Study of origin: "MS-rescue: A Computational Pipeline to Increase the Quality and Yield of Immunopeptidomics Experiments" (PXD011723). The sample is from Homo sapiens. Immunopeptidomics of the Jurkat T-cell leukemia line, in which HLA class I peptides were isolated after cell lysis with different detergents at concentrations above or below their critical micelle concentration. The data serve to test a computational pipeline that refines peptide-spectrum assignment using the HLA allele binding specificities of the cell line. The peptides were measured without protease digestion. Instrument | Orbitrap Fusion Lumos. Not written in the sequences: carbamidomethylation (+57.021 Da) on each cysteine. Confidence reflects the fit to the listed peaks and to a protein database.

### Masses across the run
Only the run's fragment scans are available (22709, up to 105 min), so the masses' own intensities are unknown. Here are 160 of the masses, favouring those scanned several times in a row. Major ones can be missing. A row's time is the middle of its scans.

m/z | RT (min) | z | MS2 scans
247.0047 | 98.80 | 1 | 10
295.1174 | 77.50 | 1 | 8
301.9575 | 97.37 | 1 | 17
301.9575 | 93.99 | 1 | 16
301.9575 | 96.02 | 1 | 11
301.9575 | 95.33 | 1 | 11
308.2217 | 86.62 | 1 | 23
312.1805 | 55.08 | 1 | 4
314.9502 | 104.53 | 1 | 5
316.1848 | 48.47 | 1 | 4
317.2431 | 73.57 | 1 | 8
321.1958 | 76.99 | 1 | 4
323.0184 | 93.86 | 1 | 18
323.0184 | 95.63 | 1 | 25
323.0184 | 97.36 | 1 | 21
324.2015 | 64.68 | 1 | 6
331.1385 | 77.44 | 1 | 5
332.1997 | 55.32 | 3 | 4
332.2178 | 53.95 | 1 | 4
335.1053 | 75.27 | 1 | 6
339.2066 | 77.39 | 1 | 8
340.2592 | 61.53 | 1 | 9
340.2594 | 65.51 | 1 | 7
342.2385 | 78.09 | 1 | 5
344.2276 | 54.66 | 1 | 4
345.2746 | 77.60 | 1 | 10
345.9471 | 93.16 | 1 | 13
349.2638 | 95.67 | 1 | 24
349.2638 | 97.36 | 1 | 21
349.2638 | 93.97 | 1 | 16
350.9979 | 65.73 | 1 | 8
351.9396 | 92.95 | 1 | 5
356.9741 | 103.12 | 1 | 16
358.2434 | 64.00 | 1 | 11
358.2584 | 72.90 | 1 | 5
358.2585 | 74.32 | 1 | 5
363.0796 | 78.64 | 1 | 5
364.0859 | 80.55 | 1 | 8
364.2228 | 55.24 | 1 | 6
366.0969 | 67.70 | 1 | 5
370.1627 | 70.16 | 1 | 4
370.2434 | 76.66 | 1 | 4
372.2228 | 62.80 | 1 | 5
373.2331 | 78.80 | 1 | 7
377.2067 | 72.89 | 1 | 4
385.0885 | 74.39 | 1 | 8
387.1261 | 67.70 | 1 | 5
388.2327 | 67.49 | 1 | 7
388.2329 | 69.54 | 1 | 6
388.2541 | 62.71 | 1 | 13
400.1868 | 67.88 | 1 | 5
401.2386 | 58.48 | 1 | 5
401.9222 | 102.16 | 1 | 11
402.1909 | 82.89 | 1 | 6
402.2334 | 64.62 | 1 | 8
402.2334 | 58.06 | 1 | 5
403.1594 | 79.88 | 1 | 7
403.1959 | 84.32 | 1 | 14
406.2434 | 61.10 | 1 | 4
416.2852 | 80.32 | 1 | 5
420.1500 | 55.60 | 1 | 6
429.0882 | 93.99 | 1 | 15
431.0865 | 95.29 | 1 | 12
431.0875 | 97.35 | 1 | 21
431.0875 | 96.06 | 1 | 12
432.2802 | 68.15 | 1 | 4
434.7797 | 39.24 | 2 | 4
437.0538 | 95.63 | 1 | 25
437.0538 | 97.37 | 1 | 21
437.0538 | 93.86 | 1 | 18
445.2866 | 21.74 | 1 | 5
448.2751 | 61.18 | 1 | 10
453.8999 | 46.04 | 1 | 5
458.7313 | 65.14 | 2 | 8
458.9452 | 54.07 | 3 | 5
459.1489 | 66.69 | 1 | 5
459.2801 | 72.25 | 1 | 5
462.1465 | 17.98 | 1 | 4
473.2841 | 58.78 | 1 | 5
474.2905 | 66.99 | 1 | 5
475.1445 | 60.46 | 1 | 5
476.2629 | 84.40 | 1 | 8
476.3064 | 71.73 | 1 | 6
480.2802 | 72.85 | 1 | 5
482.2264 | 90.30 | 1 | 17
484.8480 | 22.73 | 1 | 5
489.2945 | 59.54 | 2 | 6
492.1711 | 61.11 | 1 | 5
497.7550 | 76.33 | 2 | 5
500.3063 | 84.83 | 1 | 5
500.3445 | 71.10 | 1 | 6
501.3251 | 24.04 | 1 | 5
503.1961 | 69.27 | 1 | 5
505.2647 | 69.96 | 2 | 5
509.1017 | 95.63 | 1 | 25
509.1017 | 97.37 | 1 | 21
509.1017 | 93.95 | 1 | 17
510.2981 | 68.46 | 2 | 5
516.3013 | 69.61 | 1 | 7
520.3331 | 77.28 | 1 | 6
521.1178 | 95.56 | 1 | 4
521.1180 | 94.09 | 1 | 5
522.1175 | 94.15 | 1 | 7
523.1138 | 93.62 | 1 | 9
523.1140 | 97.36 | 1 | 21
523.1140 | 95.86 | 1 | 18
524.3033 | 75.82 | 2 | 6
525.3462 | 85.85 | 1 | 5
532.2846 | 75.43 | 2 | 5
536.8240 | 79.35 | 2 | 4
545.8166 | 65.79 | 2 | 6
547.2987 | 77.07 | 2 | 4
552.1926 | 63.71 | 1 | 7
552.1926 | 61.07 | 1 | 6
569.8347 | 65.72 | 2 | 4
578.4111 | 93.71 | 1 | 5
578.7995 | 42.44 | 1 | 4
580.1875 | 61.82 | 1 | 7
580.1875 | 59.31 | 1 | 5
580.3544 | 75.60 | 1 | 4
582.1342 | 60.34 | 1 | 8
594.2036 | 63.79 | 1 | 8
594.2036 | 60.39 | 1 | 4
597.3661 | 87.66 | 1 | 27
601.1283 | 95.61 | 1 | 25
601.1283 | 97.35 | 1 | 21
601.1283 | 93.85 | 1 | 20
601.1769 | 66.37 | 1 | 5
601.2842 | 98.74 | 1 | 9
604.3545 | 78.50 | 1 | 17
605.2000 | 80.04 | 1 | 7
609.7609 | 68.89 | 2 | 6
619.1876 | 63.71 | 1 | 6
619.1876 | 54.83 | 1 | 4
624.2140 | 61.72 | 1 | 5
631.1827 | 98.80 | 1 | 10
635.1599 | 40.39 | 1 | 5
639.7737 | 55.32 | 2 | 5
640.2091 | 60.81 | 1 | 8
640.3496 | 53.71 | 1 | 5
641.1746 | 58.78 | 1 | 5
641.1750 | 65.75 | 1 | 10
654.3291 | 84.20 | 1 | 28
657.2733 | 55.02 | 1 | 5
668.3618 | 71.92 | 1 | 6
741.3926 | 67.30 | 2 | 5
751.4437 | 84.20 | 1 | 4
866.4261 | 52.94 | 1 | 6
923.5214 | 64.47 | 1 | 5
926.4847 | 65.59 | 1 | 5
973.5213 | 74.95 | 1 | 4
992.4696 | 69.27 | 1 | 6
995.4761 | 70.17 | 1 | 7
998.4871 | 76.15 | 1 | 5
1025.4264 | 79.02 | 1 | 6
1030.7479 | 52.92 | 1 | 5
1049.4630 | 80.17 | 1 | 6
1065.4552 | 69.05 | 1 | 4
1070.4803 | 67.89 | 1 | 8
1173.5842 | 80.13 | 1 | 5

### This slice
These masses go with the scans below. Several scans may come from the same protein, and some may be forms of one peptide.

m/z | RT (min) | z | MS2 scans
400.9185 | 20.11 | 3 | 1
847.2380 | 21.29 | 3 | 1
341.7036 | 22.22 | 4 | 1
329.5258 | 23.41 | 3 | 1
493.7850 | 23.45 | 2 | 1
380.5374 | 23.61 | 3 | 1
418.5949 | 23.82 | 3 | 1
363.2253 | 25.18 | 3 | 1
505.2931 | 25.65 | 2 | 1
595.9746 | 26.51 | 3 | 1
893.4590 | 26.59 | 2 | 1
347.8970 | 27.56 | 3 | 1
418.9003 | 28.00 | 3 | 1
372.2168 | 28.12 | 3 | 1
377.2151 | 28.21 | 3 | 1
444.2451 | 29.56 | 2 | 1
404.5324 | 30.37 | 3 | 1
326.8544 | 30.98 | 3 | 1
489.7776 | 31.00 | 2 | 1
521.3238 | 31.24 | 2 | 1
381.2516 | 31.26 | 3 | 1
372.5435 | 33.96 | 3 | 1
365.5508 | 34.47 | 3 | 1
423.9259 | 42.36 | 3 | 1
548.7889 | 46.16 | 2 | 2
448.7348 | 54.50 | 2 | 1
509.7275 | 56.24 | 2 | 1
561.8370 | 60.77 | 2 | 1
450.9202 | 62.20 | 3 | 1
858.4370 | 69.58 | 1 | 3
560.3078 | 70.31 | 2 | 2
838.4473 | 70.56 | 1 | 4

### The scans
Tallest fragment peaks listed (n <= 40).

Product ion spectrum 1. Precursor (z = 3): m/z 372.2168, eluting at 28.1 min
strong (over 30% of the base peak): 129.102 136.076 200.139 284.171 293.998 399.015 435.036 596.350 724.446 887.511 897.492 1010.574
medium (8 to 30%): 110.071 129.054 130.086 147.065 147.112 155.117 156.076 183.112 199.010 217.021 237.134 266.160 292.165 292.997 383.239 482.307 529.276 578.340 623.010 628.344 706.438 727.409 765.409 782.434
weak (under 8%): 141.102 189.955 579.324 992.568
Fragment matches: {"129.102": "y1-H2O", "136.076": "immonium Y", "200.139": "a2", "887.511": "y7", "596.350": "y5", "284.171": "y2", "724.446": "y6", "110.071": "immonium H", "266.160": "y2-H2O", "383.239": "y3", "147.112": "y1", "130.086": "y1-NH3", "482.307": "y4", "579.324": "y5-NH3"}
ID: NIYKNVVHK (0.99)

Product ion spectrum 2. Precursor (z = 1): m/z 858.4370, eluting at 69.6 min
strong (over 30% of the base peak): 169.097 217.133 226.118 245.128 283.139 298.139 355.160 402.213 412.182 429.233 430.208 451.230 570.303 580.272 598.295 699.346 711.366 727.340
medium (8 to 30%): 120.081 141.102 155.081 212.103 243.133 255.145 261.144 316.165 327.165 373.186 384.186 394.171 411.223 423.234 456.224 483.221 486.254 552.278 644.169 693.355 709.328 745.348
Fragment matches: {"711.366": "y8", "429.233": "y4", "283.139": "internal-PAGG", "298.139": "internal-PAE", "217.133": "a2", "451.230": "internal-PAGGPA", "570.303": "a7", "727.340": "b8", "402.213": "a5", "430.208": "b5", "169.097": "internal-PA", "245.128": "b2", "226.118": "internal-PAG", "598.295": "b7", "699.346": "a8", "355.160": "internal-GPAE", "243.133": "y2-H2O", "212.103": "internal-GGP", "486.254": "y5", "120.081": "immonium F", "316.165": "b3", "411.223": "y4-H2O", "693.355": "y8-H2O", "141.102": "internal-PA-CO", "373.186": "b4", "261.144": "y2", "155.081": "internal-GP", "709.328": "b8-H2O"}
ID: FPAGGPAEL (0.99)

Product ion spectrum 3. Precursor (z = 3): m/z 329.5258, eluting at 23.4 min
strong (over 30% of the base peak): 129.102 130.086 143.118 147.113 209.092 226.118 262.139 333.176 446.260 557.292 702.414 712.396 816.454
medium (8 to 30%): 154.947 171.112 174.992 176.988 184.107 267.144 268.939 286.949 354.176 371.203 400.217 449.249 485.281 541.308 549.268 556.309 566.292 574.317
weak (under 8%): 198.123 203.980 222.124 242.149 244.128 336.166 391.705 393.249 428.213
Fragment matches: {"143.118": "a2", "129.102": "y1-H2O", "147.113": "y1", "262.139": "y2", "702.414": "y6", "333.176": "y3", "446.260": "y4", "816.454": "y7", "130.086": "y1-NH3", "557.292": "y5-NH3", "574.317": "y5", "556.309": "y5-H2O", "371.203": "internal-NKQ", "267.144": "b3-H2O", "541.308": "b5", "171.112": "b2", "400.217": "y7-NH3++", "242.149": "internal-QL", "244.128": "y2-H2O", "198.123": "b4-H2O++", "428.213": "internal-QLAD"}
ID: AVNKQLADK (0.99)

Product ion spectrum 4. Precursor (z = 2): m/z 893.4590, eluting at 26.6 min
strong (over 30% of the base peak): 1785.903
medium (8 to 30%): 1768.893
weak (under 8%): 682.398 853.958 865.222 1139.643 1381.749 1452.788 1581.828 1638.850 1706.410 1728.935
Fragment matches: {"1785.903": "parent", "1581.828": "b14", "1452.788": "b13", "1638.850": "b15", "1139.643": "b10", "1381.749": "b12", "682.398": "b6"}
ID: RSNPKVLSEKQNAEGE (0.90)

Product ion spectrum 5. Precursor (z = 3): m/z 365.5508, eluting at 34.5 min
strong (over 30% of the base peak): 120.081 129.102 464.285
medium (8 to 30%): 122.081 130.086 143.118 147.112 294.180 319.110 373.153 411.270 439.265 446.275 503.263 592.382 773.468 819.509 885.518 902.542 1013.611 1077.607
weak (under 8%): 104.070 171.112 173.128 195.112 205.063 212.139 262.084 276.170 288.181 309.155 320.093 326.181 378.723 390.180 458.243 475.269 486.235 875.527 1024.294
Fragment matches: {"129.102": "y1-H2O", "464.285": "y4", "120.081": "immonium F", "294.180": "y2", "130.086": "y1-NH3", "147.112": "y1", "902.542": "y9-CH4SO", "819.509": "y8", "592.382": "y5", "143.118": "internal-GI-CO", "373.153": "b4-NH3", "503.263": "b5", "439.265": "b5-CH4SO", "446.275": "y4-H2O", "390.180": "b4", "288.181": "y5-NH3++", "262.084": "internal-M(+15.99)GG", "326.181": "b4-CH4SO", "475.269": "a5", "171.112": "internal-GI", "205.063": "internal-M(+15.99)G", "212.139": "b2-CH4SO", "486.235": "b5-NH3", "276.170": "y2-H2O"}
ID: KM(+15.99)GGIKGLFK (0.99)

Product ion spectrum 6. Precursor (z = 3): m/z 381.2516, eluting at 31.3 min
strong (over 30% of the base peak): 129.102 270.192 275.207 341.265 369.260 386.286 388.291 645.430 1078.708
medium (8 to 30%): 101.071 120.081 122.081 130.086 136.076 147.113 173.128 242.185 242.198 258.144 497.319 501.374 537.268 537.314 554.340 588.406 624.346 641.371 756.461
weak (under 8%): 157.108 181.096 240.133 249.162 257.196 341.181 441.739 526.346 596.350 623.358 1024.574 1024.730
Fragment matches: {"369.260": "b3", "129.102": "y1-H2O", "270.192": "b2", "388.291": "y3", "275.207": "y2", "645.430": "y6", "341.265": "a3", "624.346": "b6-NH3", "554.340": "b5", "242.185": "internal-LK", "147.113": "y1", "101.071": "immonium Q", "641.371": "b6", "756.461": "y7-NH3", "501.374": "y4", "497.319": "b4", "130.086": "y1-NH3", "242.198": "a2", "258.144": "internal-GSI", "537.314": "b5-NH3", "588.406": "y5", "240.133": "internal-GSI-H2O", "623.358": "b6-H2O", "257.196": "y2-H2O", "526.346": "a5", "249.162": "b4++"}
ID: RLVQGSILKK (0.99)

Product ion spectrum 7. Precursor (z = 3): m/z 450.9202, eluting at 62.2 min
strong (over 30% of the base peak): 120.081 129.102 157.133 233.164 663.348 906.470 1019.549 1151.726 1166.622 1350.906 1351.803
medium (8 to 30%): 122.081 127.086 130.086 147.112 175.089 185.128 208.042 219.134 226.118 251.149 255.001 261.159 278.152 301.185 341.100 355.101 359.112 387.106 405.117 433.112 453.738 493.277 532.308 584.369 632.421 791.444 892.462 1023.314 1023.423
Fragment matches: {"1166.622": "y10", "157.133": "a2", "129.102": "y1-H2O", "120.081": "immonium F", "906.470": "y8", "1019.549": "y9", "663.348": "y6", "233.164": "internal-LF-CO", "147.112": "y1", "791.444": "y7", "532.308": "y5", "453.738": "y8++", "130.086": "y1-NH3", "185.128": "b2", "261.159": "internal-LF"}
ID: ALFLDKMGSLQK (0.99)

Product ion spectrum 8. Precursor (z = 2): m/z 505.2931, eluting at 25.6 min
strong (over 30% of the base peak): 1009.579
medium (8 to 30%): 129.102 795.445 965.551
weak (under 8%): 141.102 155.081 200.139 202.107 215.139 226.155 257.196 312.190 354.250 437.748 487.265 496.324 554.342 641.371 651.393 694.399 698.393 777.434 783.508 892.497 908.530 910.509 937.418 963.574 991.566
Fragment matches: {"1009.579": "parent", "795.445": "b8", "892.497": "b9", "698.393": "b7", "312.190": "y3", "777.434": "b8-H2O", "215.139": "y2", "908.530": "y9", "641.371": "b6", "554.342": "b5", "437.748": "b9-H2O++"}
ID: TPRKASGPPV (0.99)

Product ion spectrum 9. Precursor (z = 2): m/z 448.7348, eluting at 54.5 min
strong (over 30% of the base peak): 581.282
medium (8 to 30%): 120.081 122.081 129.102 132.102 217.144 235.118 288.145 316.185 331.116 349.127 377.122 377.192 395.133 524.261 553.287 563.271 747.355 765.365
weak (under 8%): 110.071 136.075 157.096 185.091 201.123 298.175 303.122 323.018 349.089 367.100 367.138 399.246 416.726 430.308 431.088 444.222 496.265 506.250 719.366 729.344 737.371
Fragment matches: {"581.282": "b6", "563.271": "b6-H2O", "747.355": "b8-H2O", "765.365": "b8", "235.118": "b2", "524.261": "b5", "132.102": "y1", "288.145": "b3-H2O", "553.287": "a6", "377.192": "b4", "120.081": "immonium F", "316.185": "y3", "110.071": "immonium H", "506.250": "b5-H2O", "201.123": "y2-H2O", "298.175": "y3-H2O", "185.091": "internal-PS", "444.222": "internal-PAAFG", "496.265": "a5", "157.096": "internal-PS-CO", "737.371": "a8"}
ID: HPAAFGPSL (0.99)

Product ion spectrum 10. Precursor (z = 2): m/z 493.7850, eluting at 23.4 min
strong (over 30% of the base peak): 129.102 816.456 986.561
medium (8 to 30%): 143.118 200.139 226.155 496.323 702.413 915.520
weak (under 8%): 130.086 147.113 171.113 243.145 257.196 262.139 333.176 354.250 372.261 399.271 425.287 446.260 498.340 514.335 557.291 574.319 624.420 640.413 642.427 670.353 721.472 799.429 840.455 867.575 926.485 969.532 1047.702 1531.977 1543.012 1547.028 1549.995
The same neutral mass as scan 3, in a different charge state and at about the same time. Shared peaks include that scan's b2, y1, y2, y3, y4, y5, y6 and y7.
Fragment matches: {"986.561": "parent", "129.102": "y1-H2O", "816.456": "y7", "143.118": "a2", "915.520": "y8", "702.413": "y6", "171.113": "b2", "147.113": "y1", "574.319": "y5", "262.139": "y2", "130.086": "y1-NH3", "799.429": "y7-NH3", "333.176": "y3", "840.455": "b8", "446.260": "y4", "557.291": "y5-NH3"}
ID: AVNKQLADK (0.99)

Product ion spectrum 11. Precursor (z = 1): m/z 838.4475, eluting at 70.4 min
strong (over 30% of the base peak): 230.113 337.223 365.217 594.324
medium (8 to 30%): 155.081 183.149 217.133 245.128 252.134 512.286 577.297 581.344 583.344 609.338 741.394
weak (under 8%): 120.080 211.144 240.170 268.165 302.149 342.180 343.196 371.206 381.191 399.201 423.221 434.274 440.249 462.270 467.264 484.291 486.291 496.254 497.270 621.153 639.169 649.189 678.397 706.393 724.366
Fragment matches: {"365.217": "internal-PGPI", "594.324": "y6", "230.113": "y2", "252.134": "internal-PGP", "577.297": "y6-NH3", "581.344": "a6", "245.128": "b2", "609.338": "b6", "741.394": "y7", "217.133": "a2", "399.201": "b4", "462.270": "internal-PGPIP", "268.165": "internal-GPI", "440.249": "y4", "497.270": "y5", "724.366": "y7-NH3", "496.254": "b5", "371.206": "a4", "302.149": "internal-FPG", "342.180": "b3", "678.397": "a7", "423.221": "y4-NH3", "343.196": "y3", "381.191": "b4-H2O", "120.080": "immonium F", "706.393": "b7"}
ID: PFPGPIPN (0.98)

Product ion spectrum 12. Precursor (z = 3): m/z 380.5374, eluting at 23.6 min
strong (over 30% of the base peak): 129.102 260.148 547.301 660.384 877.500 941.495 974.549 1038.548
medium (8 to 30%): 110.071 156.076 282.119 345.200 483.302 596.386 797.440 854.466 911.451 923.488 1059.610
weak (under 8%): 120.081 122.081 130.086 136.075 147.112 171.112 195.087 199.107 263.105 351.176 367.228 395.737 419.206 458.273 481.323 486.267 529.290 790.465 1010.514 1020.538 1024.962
Fragment matches: {"1038.548": "y9", "941.495": "y8", "974.549": "b9", "877.500": "b8", "660.384": "y5", "547.301": "y4", "854.466": "y7", "797.440": "y6", "110.071": "immonium H", "596.386": "y5-CH4SO", "923.488": "y8-H2O", "483.302": "y4-CH4SO", "282.119": "internal-SGH", "263.105": "y2", "1020.538": "y9-H2O", "419.206": "y3", "171.112": "a2", "195.087": "internal-GH", "199.107": "b2", "529.290": "y4-H2O", "790.465": "y7-CH4SO"}
ID: TPSGHIKRPM(+15.99) (0.99)

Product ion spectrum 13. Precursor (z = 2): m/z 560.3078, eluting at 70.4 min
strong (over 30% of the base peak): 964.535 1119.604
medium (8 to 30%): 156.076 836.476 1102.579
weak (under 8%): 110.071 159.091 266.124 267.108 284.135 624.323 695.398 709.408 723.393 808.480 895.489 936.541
Fragment matches: {"1119.604": "parent", "964.535": "b8", "156.076": "y1", "836.476": "b7", "936.541": "a8", "723.393": "b6", "110.071": "immonium H", "895.489": "y7", "808.480": "a7", "709.408": "y6", "267.108": "y2-NH3", "695.398": "a6", "624.323": "b5", "159.091": "immonium W", "266.124": "y2-H2O", "284.135": "y2"}
ID: (-17.03)-QLWGRVIQH (0.99)

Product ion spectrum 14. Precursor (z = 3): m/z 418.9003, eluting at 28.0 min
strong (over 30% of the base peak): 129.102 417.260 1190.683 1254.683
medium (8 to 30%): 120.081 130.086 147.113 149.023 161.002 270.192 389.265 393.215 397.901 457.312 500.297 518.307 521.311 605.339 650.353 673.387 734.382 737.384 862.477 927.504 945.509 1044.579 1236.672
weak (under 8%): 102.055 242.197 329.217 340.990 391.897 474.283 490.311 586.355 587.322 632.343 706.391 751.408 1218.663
Fragment matches: {"1254.683": "parent", "417.260": "b3", "129.102": "y1-H2O", "270.192": "b2", "500.297": "b4-H2O", "737.384": "y6", "862.477": "b7", "120.081": "immonium F", "734.382": "b6", "518.307": "b4", "389.265": "a3", "673.387": "y6-CH4SO", "605.339": "b5", "521.311": "y4", "147.113": "y1", "130.086": "y1-NH3", "457.312": "y4-CH4SO", "393.215": "y3", "1044.579": "b9-CH4SO", "650.353": "y5", "945.509": "b8-CH4SO", "329.217": "y3-CH4SO", "706.391": "a6", "632.343": "y5-H2O", "586.355": "y5-CH4SO", "490.311": "a4", "102.055": "immonium E", "242.197": "a2"}
ID: RLFTSEKM(+15.99)VK (0.99)

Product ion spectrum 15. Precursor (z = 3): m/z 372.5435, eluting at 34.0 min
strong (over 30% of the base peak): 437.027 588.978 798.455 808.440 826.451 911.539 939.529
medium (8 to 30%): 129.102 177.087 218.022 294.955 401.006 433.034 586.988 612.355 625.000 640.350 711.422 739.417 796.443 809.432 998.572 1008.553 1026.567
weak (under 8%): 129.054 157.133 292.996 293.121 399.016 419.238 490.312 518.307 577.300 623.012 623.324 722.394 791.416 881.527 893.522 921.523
Fragment matches: {"826.451": "b7", "911.539": "a8", "808.440": "b7-H2O", "798.455": "a7", "939.529": "b8", "640.350": "b5", "998.572": "a9", "1008.553": "b9-H2O", "739.417": "b6", "177.087": "y2", "1026.567": "b9", "711.422": "a6", "612.355": "a5", "809.432": "b7-NH3", "623.324": "b5-NH3", "722.394": "b6-NH3", "921.523": "b8-H2O"}
ID: RPRTEVSLSA (0.99)

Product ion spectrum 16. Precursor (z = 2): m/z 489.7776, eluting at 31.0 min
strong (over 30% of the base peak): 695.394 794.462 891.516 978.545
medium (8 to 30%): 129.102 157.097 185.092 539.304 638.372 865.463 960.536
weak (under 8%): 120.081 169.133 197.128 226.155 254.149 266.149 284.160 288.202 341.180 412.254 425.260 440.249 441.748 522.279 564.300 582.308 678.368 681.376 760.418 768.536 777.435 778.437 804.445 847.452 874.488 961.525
Fragment matches: {"695.394": "y6", "978.545": "parent", "794.462": "y7", "891.516": "y8", "539.304": "y4", "185.092": "b2", "157.097": "a2", "638.372": "y5", "847.452": "b8", "341.180": "b4", "284.160": "b3", "678.368": "y6-NH3", "169.133": "internal-PV-CO", "425.260": "y3", "266.149": "b3-H2O", "412.254": "a5", "197.128": "internal-PV", "440.249": "b5", "874.488": "y8-NH3", "777.435": "y7-NH3", "288.202": "y2", "522.279": "y4-NH3", "254.149": "internal-PVG"}
ID: SPVGVNHRL (0.99)

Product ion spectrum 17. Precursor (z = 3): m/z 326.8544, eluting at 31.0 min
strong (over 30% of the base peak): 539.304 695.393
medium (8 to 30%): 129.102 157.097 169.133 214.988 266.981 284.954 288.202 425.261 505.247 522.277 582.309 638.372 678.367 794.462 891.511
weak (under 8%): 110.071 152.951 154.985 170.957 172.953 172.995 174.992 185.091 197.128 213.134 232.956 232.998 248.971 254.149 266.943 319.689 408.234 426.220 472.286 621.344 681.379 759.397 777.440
Same neutral mass as scan 16, in a different charge state and at about the same time. The peaks in common include that scan's b2, y2, y3, y4, y5, y6, y7 and y8.
Fragment matches: {"695.393": "y6", "539.304": "y4", "794.462": "y7", "678.367": "y6-NH3", "157.097": "a2", "169.133": "internal-PV-CO", "522.277": "y4-NH3", "425.261": "y3", "891.511": "y8", "638.372": "y5", "288.202": "y2", "621.344": "y5-NH3", "777.440": "y7-NH3", "254.149": "internal-PVG", "213.134": "y3++", "319.689": "y5++", "110.071": "immonium H", "185.091": "b2", "197.128": "internal-PV", "408.234": "y3-NH3"}
ID: SPVGVNHRL (0.99)

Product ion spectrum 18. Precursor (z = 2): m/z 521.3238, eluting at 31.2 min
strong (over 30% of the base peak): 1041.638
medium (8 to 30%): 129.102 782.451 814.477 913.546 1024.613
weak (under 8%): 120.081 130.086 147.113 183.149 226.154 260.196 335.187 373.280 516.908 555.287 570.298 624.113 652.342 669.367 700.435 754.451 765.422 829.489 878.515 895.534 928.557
Fragment matches: {"1041.638": "parent", "129.102": "y1-H2O", "814.477": "y7", "913.546": "y8", "782.451": "b7", "895.534": "b8", "669.367": "b6", "147.113": "y1", "260.196": "y2", "765.422": "b7-NH3", "130.086": "y1-NH3", "700.435": "y6", "373.280": "y3", "878.515": "b8-NH3", "570.298": "b5", "335.187": "b6++", "754.451": "a7", "652.342": "b6-NH3"}
ID: KVNNNVLIK (0.99)

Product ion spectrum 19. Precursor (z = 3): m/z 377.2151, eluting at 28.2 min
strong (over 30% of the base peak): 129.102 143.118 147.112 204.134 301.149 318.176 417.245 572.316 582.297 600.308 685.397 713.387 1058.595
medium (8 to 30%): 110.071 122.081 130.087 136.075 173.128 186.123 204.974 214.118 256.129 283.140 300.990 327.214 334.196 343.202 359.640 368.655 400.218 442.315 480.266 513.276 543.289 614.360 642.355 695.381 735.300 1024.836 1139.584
Fragment matches: {"129.102": "y1-H2O", "600.308": "b6", "204.134": "y2", "318.176": "y3", "582.297": "b6-H2O", "713.387": "b7", "685.397": "a7", "417.245": "y4", "301.149": "y3-NH3", "1058.595": "y10", "143.118": "a2", "147.112": "y1", "572.316": "a6", "130.087": "y1-NH3", "480.266": "y9++", "513.276": "b5", "400.218": "y4-NH3", "186.123": "y2-H2O", "695.381": "b7-H2O", "214.118": "internal-VN", "327.214": "b3"}
ID: AVREGSLVNGK (0.99)

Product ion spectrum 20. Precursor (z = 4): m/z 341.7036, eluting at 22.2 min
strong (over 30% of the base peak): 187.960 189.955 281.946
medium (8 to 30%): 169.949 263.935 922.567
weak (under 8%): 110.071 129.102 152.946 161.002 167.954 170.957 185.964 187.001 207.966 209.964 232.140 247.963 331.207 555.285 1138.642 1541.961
Fragment matches: {"922.567": "y8", "110.071": "immonium H", "1138.642": "y10", "232.140": "y2", "331.207": "y3"}
ID: PKTDHRLGKVGR (0.90)

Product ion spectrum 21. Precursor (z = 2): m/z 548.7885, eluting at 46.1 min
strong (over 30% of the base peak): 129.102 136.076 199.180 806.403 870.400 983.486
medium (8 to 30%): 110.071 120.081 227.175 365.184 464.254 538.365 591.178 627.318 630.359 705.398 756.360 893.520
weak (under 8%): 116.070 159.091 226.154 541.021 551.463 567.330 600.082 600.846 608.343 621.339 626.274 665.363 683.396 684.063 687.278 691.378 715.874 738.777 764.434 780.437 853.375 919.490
Fragment matches: {"870.400": "y7", "129.102": "y1-H2O", "199.180": "a2", "806.403": "y7-CH4SO", "983.486": "y8", "136.076": "immonium Y", "227.175": "b2", "365.184": "y3", "627.318": "y5", "464.254": "y4", "756.360": "y6", "919.490": "y8-CH4SO", "853.375": "y7-NH3"}
ID: ILNEYVAM(+15.99)K (0.99)

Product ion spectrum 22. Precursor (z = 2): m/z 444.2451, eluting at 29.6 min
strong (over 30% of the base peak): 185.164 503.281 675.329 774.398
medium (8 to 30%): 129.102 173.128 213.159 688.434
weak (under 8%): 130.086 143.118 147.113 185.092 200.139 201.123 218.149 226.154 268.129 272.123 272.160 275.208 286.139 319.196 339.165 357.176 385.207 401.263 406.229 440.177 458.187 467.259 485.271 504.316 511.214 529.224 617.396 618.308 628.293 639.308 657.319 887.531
Fragment matches: {"675.329": "y7", "503.281": "y5", "185.164": "a2", "774.398": "y8", "213.159": "b2", "129.102": "y1-H2O", "485.271": "y5-H2O", "201.123": "y2-NH3", "319.196": "y3", "618.308": "y6", "357.176": "internal-PSTA", "218.149": "y2", "147.113": "y1", "268.129": "internal-PST-H2O", "657.319": "y7-H2O", "406.229": "y4", "200.139": "y2-H2O", "286.139": "internal-PST", "272.123": "internal-VGD", "185.092": "internal-PS", "385.207": "b4", "130.086": "y1-NH3"}
ID: IVGDPSTAK (0.99)

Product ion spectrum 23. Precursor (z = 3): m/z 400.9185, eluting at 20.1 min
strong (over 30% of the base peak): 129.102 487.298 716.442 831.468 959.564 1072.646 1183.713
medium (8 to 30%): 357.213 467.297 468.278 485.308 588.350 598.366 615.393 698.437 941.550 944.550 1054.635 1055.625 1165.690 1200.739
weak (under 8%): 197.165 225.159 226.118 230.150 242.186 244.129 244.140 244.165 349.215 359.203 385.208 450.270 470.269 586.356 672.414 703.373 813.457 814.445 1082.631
Fragment matches: {"487.298": "y4", "716.442": "y6", "1072.646": "y9", "129.102": "y1-H2O", "831.468": "y7", "959.564": "y8", "615.393": "y5", "1200.739": "parent", "1054.635": "b9", "1055.625": "y9-NH3", "468.278": "b4-NH3", "485.308": "b4", "941.550": "y8-H2O", "467.297": "b4-H2O", "598.366": "y5-NH3", "357.213": "internal-LKD", "242.186": "b2", "813.457": "y7-H2O", "586.356": "b5", "814.445": "y7-NH3", "470.269": "y4-NH3", "230.150": "internal-TK", "244.165": "y2", "244.129": "internal-KD", "225.159": "b2-NH3", "244.140": "internal-SR", "349.215": "b6-NH3++"}
ID: KLKDTKSRPK (0.99)

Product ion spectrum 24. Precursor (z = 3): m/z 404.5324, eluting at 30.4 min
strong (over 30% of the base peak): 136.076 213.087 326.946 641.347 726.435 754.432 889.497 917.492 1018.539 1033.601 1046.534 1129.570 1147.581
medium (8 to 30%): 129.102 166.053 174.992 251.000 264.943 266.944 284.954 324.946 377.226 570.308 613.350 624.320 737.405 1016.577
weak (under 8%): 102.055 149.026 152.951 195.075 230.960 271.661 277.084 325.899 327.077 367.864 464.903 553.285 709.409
Fragment matches: {"889.497": "a7", "754.432": "b6", "726.435": "a6", "917.492": "b7", "1018.539": "a8", "641.347": "b5", "1046.534": "b8", "136.076": "immonium Y", "570.308": "b4", "166.053": "y1", "737.405": "b6-NH3", "613.350": "a5", "624.320": "b5-NH3", "277.084": "y2-H2O", "102.055": "immonium E", "553.285": "b4-NH3"}
ID: RRQEAIYEM(+15.99) (0.99)

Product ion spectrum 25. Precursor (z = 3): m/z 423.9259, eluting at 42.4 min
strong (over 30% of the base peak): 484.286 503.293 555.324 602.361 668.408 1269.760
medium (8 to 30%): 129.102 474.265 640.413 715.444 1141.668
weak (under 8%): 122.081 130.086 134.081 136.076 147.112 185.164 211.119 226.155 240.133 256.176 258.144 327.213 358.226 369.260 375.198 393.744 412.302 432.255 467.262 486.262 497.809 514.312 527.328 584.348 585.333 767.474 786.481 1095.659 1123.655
Fragment matches: {"602.361": "y5", "555.324": "b5", "484.286": "b4", "503.293": "y4", "668.408": "b6", "1269.760": "parent", "129.102": "y1-H2O", "715.444": "y6", "640.413": "a6", "585.333": "y5-NH3", "1095.659": "y10-H2O", "432.255": "y3", "1123.655": "b10", "486.262": "y4-NH3", "358.226": "y6++", "369.260": "b3", "584.348": "y5-H2O", "527.328": "a5", "256.176": "b2", "147.112": "y1", "130.086": "y1-NH3", "497.809": "b9++", "786.481": "y7", "467.262": "b4-NH3", "393.744": "y7++", "258.144": "y2-H2O", "767.474": "b7", "327.213": "internal-VAR"}
ID: RVLDALVAREK (0.99)

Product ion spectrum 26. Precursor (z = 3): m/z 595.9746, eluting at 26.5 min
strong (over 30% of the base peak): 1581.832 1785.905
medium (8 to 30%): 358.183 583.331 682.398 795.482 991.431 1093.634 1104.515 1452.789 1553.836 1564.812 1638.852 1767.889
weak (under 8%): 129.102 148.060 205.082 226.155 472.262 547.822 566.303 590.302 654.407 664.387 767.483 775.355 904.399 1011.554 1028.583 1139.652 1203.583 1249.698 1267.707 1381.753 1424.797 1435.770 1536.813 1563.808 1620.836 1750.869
Same neutral mass as scan 4, in a different charge state and at about the same time. Recurring here: scan 4's b6, b10, b12, b13, b14 and b15.
Fragment matches: {"1785.905": "parent", "1581.832": "b14", "1452.789": "b13", "682.398": "b6", "1638.852": "b15", "583.331": "b5", "991.431": "y9", "1104.515": "y10", "795.482": "b7", "1553.836": "a14", "358.183": "b3", "1564.812": "b14-NH3", "205.082": "y2", "664.387": "b6-H2O", "1424.797": "a13", "1381.753": "b12", "1435.770": "b13-NH3", "1563.808": "b14-H2O", "767.483": "a7", "1267.707": "b11", "1203.583": "y11", "1011.554": "b9", "654.407": "a6", "1139.652": "b10", "148.060": "y1", "1249.698": "b11-H2O", "1620.836": "b15-H2O", "226.155": "internal-PK", "904.399": "y8", "590.302": "parent-NH3+++", "566.303": "b5-NH3", "775.355": "y7"}
ID: RSNPKVLSEKQNAEGE (0.99)

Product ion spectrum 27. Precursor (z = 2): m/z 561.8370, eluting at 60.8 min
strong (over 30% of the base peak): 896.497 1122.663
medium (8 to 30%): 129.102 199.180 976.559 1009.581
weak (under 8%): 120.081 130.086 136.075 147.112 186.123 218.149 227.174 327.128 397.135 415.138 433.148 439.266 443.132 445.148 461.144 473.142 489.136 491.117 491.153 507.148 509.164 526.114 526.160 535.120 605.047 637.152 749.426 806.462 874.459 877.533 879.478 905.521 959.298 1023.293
Fragment matches: {"1122.663": "parent", "896.497": "y7", "199.180": "a2", "129.102": "y1-H2O", "976.559": "b8", "1009.581": "y8", "905.521": "b7", "120.081": "immonium F", "227.174": "b2", "147.112": "y1", "218.149": "y2", "749.426": "y6", "130.086": "y1-NH3"}
ID: LIFERFVAK (0.98)

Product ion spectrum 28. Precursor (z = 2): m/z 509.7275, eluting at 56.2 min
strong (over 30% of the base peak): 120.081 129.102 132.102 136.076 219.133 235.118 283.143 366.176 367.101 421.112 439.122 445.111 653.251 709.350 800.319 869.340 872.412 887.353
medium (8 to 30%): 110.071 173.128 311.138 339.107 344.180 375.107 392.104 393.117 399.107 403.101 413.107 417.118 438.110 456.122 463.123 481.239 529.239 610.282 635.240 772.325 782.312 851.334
Fragment matches: {"800.319": "b7", "120.081": "immonium F", "653.251": "b6", "887.353": "b8", "219.133": "y2", "132.102": "y1", "869.340": "b8-H2O", "235.118": "b2", "635.240": "b6-H2O", "772.325": "a7", "782.312": "b7-H2O", "110.071": "immonium H"}
ID: HPSESDFSL (0.99)

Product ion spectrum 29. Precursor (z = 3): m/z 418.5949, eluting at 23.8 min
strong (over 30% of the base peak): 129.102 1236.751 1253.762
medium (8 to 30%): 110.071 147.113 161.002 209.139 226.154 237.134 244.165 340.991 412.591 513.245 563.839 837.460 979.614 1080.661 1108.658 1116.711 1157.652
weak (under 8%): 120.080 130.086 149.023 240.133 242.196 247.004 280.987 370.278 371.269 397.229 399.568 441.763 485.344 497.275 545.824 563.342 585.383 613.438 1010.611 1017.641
Fragment matches: {"1253.762": "parent", "129.102": "y1-H2O", "110.071": "immonium H", "244.165": "y2", "209.139": "a2", "237.134": "b2", "1116.711": "y9", "412.591": "parent-H2O+++", "226.154": "y2-H2O", "147.113": "y1", "513.245": "b4", "130.086": "y1-NH3", "485.344": "y4", "1017.641": "y8", "1010.611": "b8", "613.438": "y5", "441.763": "b7++", "545.824": "b9-NH3++", "370.278": "internal-KKL", "371.269": "y6++", "120.080": "immonium F"}
ID: HVFEKKLKPK (0.99)

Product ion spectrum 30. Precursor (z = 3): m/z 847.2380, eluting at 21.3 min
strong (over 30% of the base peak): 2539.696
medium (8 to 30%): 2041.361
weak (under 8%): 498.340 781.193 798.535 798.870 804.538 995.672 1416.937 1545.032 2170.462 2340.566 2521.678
Fragment matches: {"2539.696": "parent", "1545.032": "b15", "2170.462": "y20", "995.672": "y9", "1416.937": "b14", "2340.566": "y22", "498.340": "b5"}
ID: AKAVKPKAAKPKVVKPKKAAPKKK (0.60)

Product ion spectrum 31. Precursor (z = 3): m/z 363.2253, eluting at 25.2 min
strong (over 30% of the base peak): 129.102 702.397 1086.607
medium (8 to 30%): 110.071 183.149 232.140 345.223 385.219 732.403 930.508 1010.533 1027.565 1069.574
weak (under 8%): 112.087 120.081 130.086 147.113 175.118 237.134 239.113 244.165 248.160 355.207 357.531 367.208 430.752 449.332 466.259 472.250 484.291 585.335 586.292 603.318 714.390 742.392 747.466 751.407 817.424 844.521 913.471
Fragment matches: {"129.102": "y1-H2O", "385.219": "y3", "732.403": "y6", "110.071": "immonium H", "147.113": "y1", "367.208": "y3-H2O", "120.081": "immonium F", "585.335": "y5", "714.390": "y6-H2O", "484.291": "y4", "130.086": "y1-NH3", "248.160": "y2", "430.752": "y7++"}
ID: KVKFTVHTK (0.99)

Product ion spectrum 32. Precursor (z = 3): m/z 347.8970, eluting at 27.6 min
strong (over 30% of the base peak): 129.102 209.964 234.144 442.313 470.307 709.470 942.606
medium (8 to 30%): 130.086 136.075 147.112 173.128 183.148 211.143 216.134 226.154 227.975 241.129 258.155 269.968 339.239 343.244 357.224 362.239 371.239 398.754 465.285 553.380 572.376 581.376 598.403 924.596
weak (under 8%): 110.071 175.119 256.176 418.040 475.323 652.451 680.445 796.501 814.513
Fragment matches: {"129.102": "y1-H2O", "942.606": "y8", "234.144": "y2", "470.307": "b4", "442.313": "a4", "357.224": "b3", "362.239": "y3", "216.134": "y2-H2O", "147.112": "y1", "924.596": "y8-H2O", "572.376": "y5", "130.086": "y1-NH3", "371.239": "internal-TRI", "339.239": "internal-PLK", "173.128": "a2", "652.451": "a6", "680.445": "b6", "475.323": "y4"}
ID: VTRIPLKSK (0.99)

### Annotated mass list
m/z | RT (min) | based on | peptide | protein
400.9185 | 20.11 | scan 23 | KLKDTKSRPK | DDX24
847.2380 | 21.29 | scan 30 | AKAVKPKAAKPKVVKPKKAAPKKK (uncertain) | H1-2, if the peptide is right
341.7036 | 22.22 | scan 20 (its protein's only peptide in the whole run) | PKTDHRLGKVGR | RTRAF (rests on one peptide)
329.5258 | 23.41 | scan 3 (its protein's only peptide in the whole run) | AVNKQLADK | CIAO2B (rests on one peptide)
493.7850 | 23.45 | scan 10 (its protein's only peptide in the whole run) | AVNKQLADK | CIAO2B (rests on one peptide)
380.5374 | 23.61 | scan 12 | TPSGHIKRPM(+15.99) | SOX12 (or a close relative)
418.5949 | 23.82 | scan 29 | HVFEKKLKPK | KNTC1
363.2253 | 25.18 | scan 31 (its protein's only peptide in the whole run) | KVKFTVHTK | SNX5 (or a close relative) (rests on one peptide)
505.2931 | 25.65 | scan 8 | TPRKASGPPV | H1-2
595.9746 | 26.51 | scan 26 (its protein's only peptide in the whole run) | RSNPKVLSEKQNAEGE | UTP23 (rests on one peptide)
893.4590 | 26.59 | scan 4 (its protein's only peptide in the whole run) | RSNPKVLSEKQNAEGE | UTP23 (rests on one peptide)
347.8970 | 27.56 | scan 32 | VTRIPLKSK | WDPCP
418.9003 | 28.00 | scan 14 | RLFTSEKM(+15.99)VK | ASPM
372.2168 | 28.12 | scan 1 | NIYKNVVHK | XRN2
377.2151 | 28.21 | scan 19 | AVREGSLVNGK | FANCI
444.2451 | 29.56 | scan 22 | IVGDPSTAK | MCM6
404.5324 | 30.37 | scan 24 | RRQEAIYEM(+15.99) | NET1
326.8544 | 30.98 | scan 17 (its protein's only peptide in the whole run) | SPVGVNHRL | TIMM17A (rests on one peptide)
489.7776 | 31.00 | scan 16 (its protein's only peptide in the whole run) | SPVGVNHRL | TIMM17A (rests on one peptide)
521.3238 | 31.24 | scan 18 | KVNNNVLIK | GDPD1
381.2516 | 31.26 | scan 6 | RLVQGSILKK | PCNA
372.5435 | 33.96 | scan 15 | RPRTEVSLSA | TRAPPC5
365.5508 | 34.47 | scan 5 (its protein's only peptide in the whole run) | KM(+15.99)GGIKGLFK | SRP54 (rests on one peptide)
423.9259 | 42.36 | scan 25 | RVLDALVAREK | TRAPPC5
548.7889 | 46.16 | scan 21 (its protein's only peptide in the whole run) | ILNEYVAM(+15.99)K | NPAT (rests on one peptide)
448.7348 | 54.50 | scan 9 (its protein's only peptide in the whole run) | HPAAFGPSL | CEP85 (rests on one peptide)
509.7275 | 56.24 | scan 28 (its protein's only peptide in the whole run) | HPSESDFSL | DDIAS (rests on one peptide)
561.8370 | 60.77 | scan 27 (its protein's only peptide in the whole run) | LIFERFVAK | CERS6 (rests on one peptide)
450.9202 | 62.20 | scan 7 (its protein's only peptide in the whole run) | ALFLDKMGSLQK | EDRF1 (rests on one peptide)
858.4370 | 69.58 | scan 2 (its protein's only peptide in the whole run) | FPAGGPAEL | SLA2 (rests on one peptide)
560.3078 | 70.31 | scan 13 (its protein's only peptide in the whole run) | (-17.03)-QLWGRVIQH | ZGRF1 (rests on one peptide)
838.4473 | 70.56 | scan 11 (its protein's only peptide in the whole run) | PFPGPIPN | CSN2 of Bos taurus, a contaminant (rests on one peptide)

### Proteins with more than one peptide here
- Scans 15 and 25: 2 peptides of Trafficking protein particle complex subunit 5 (TRAPPC5, Q8IUR0). These scans cover residues 19-28 and 64-74 of its 188 residues.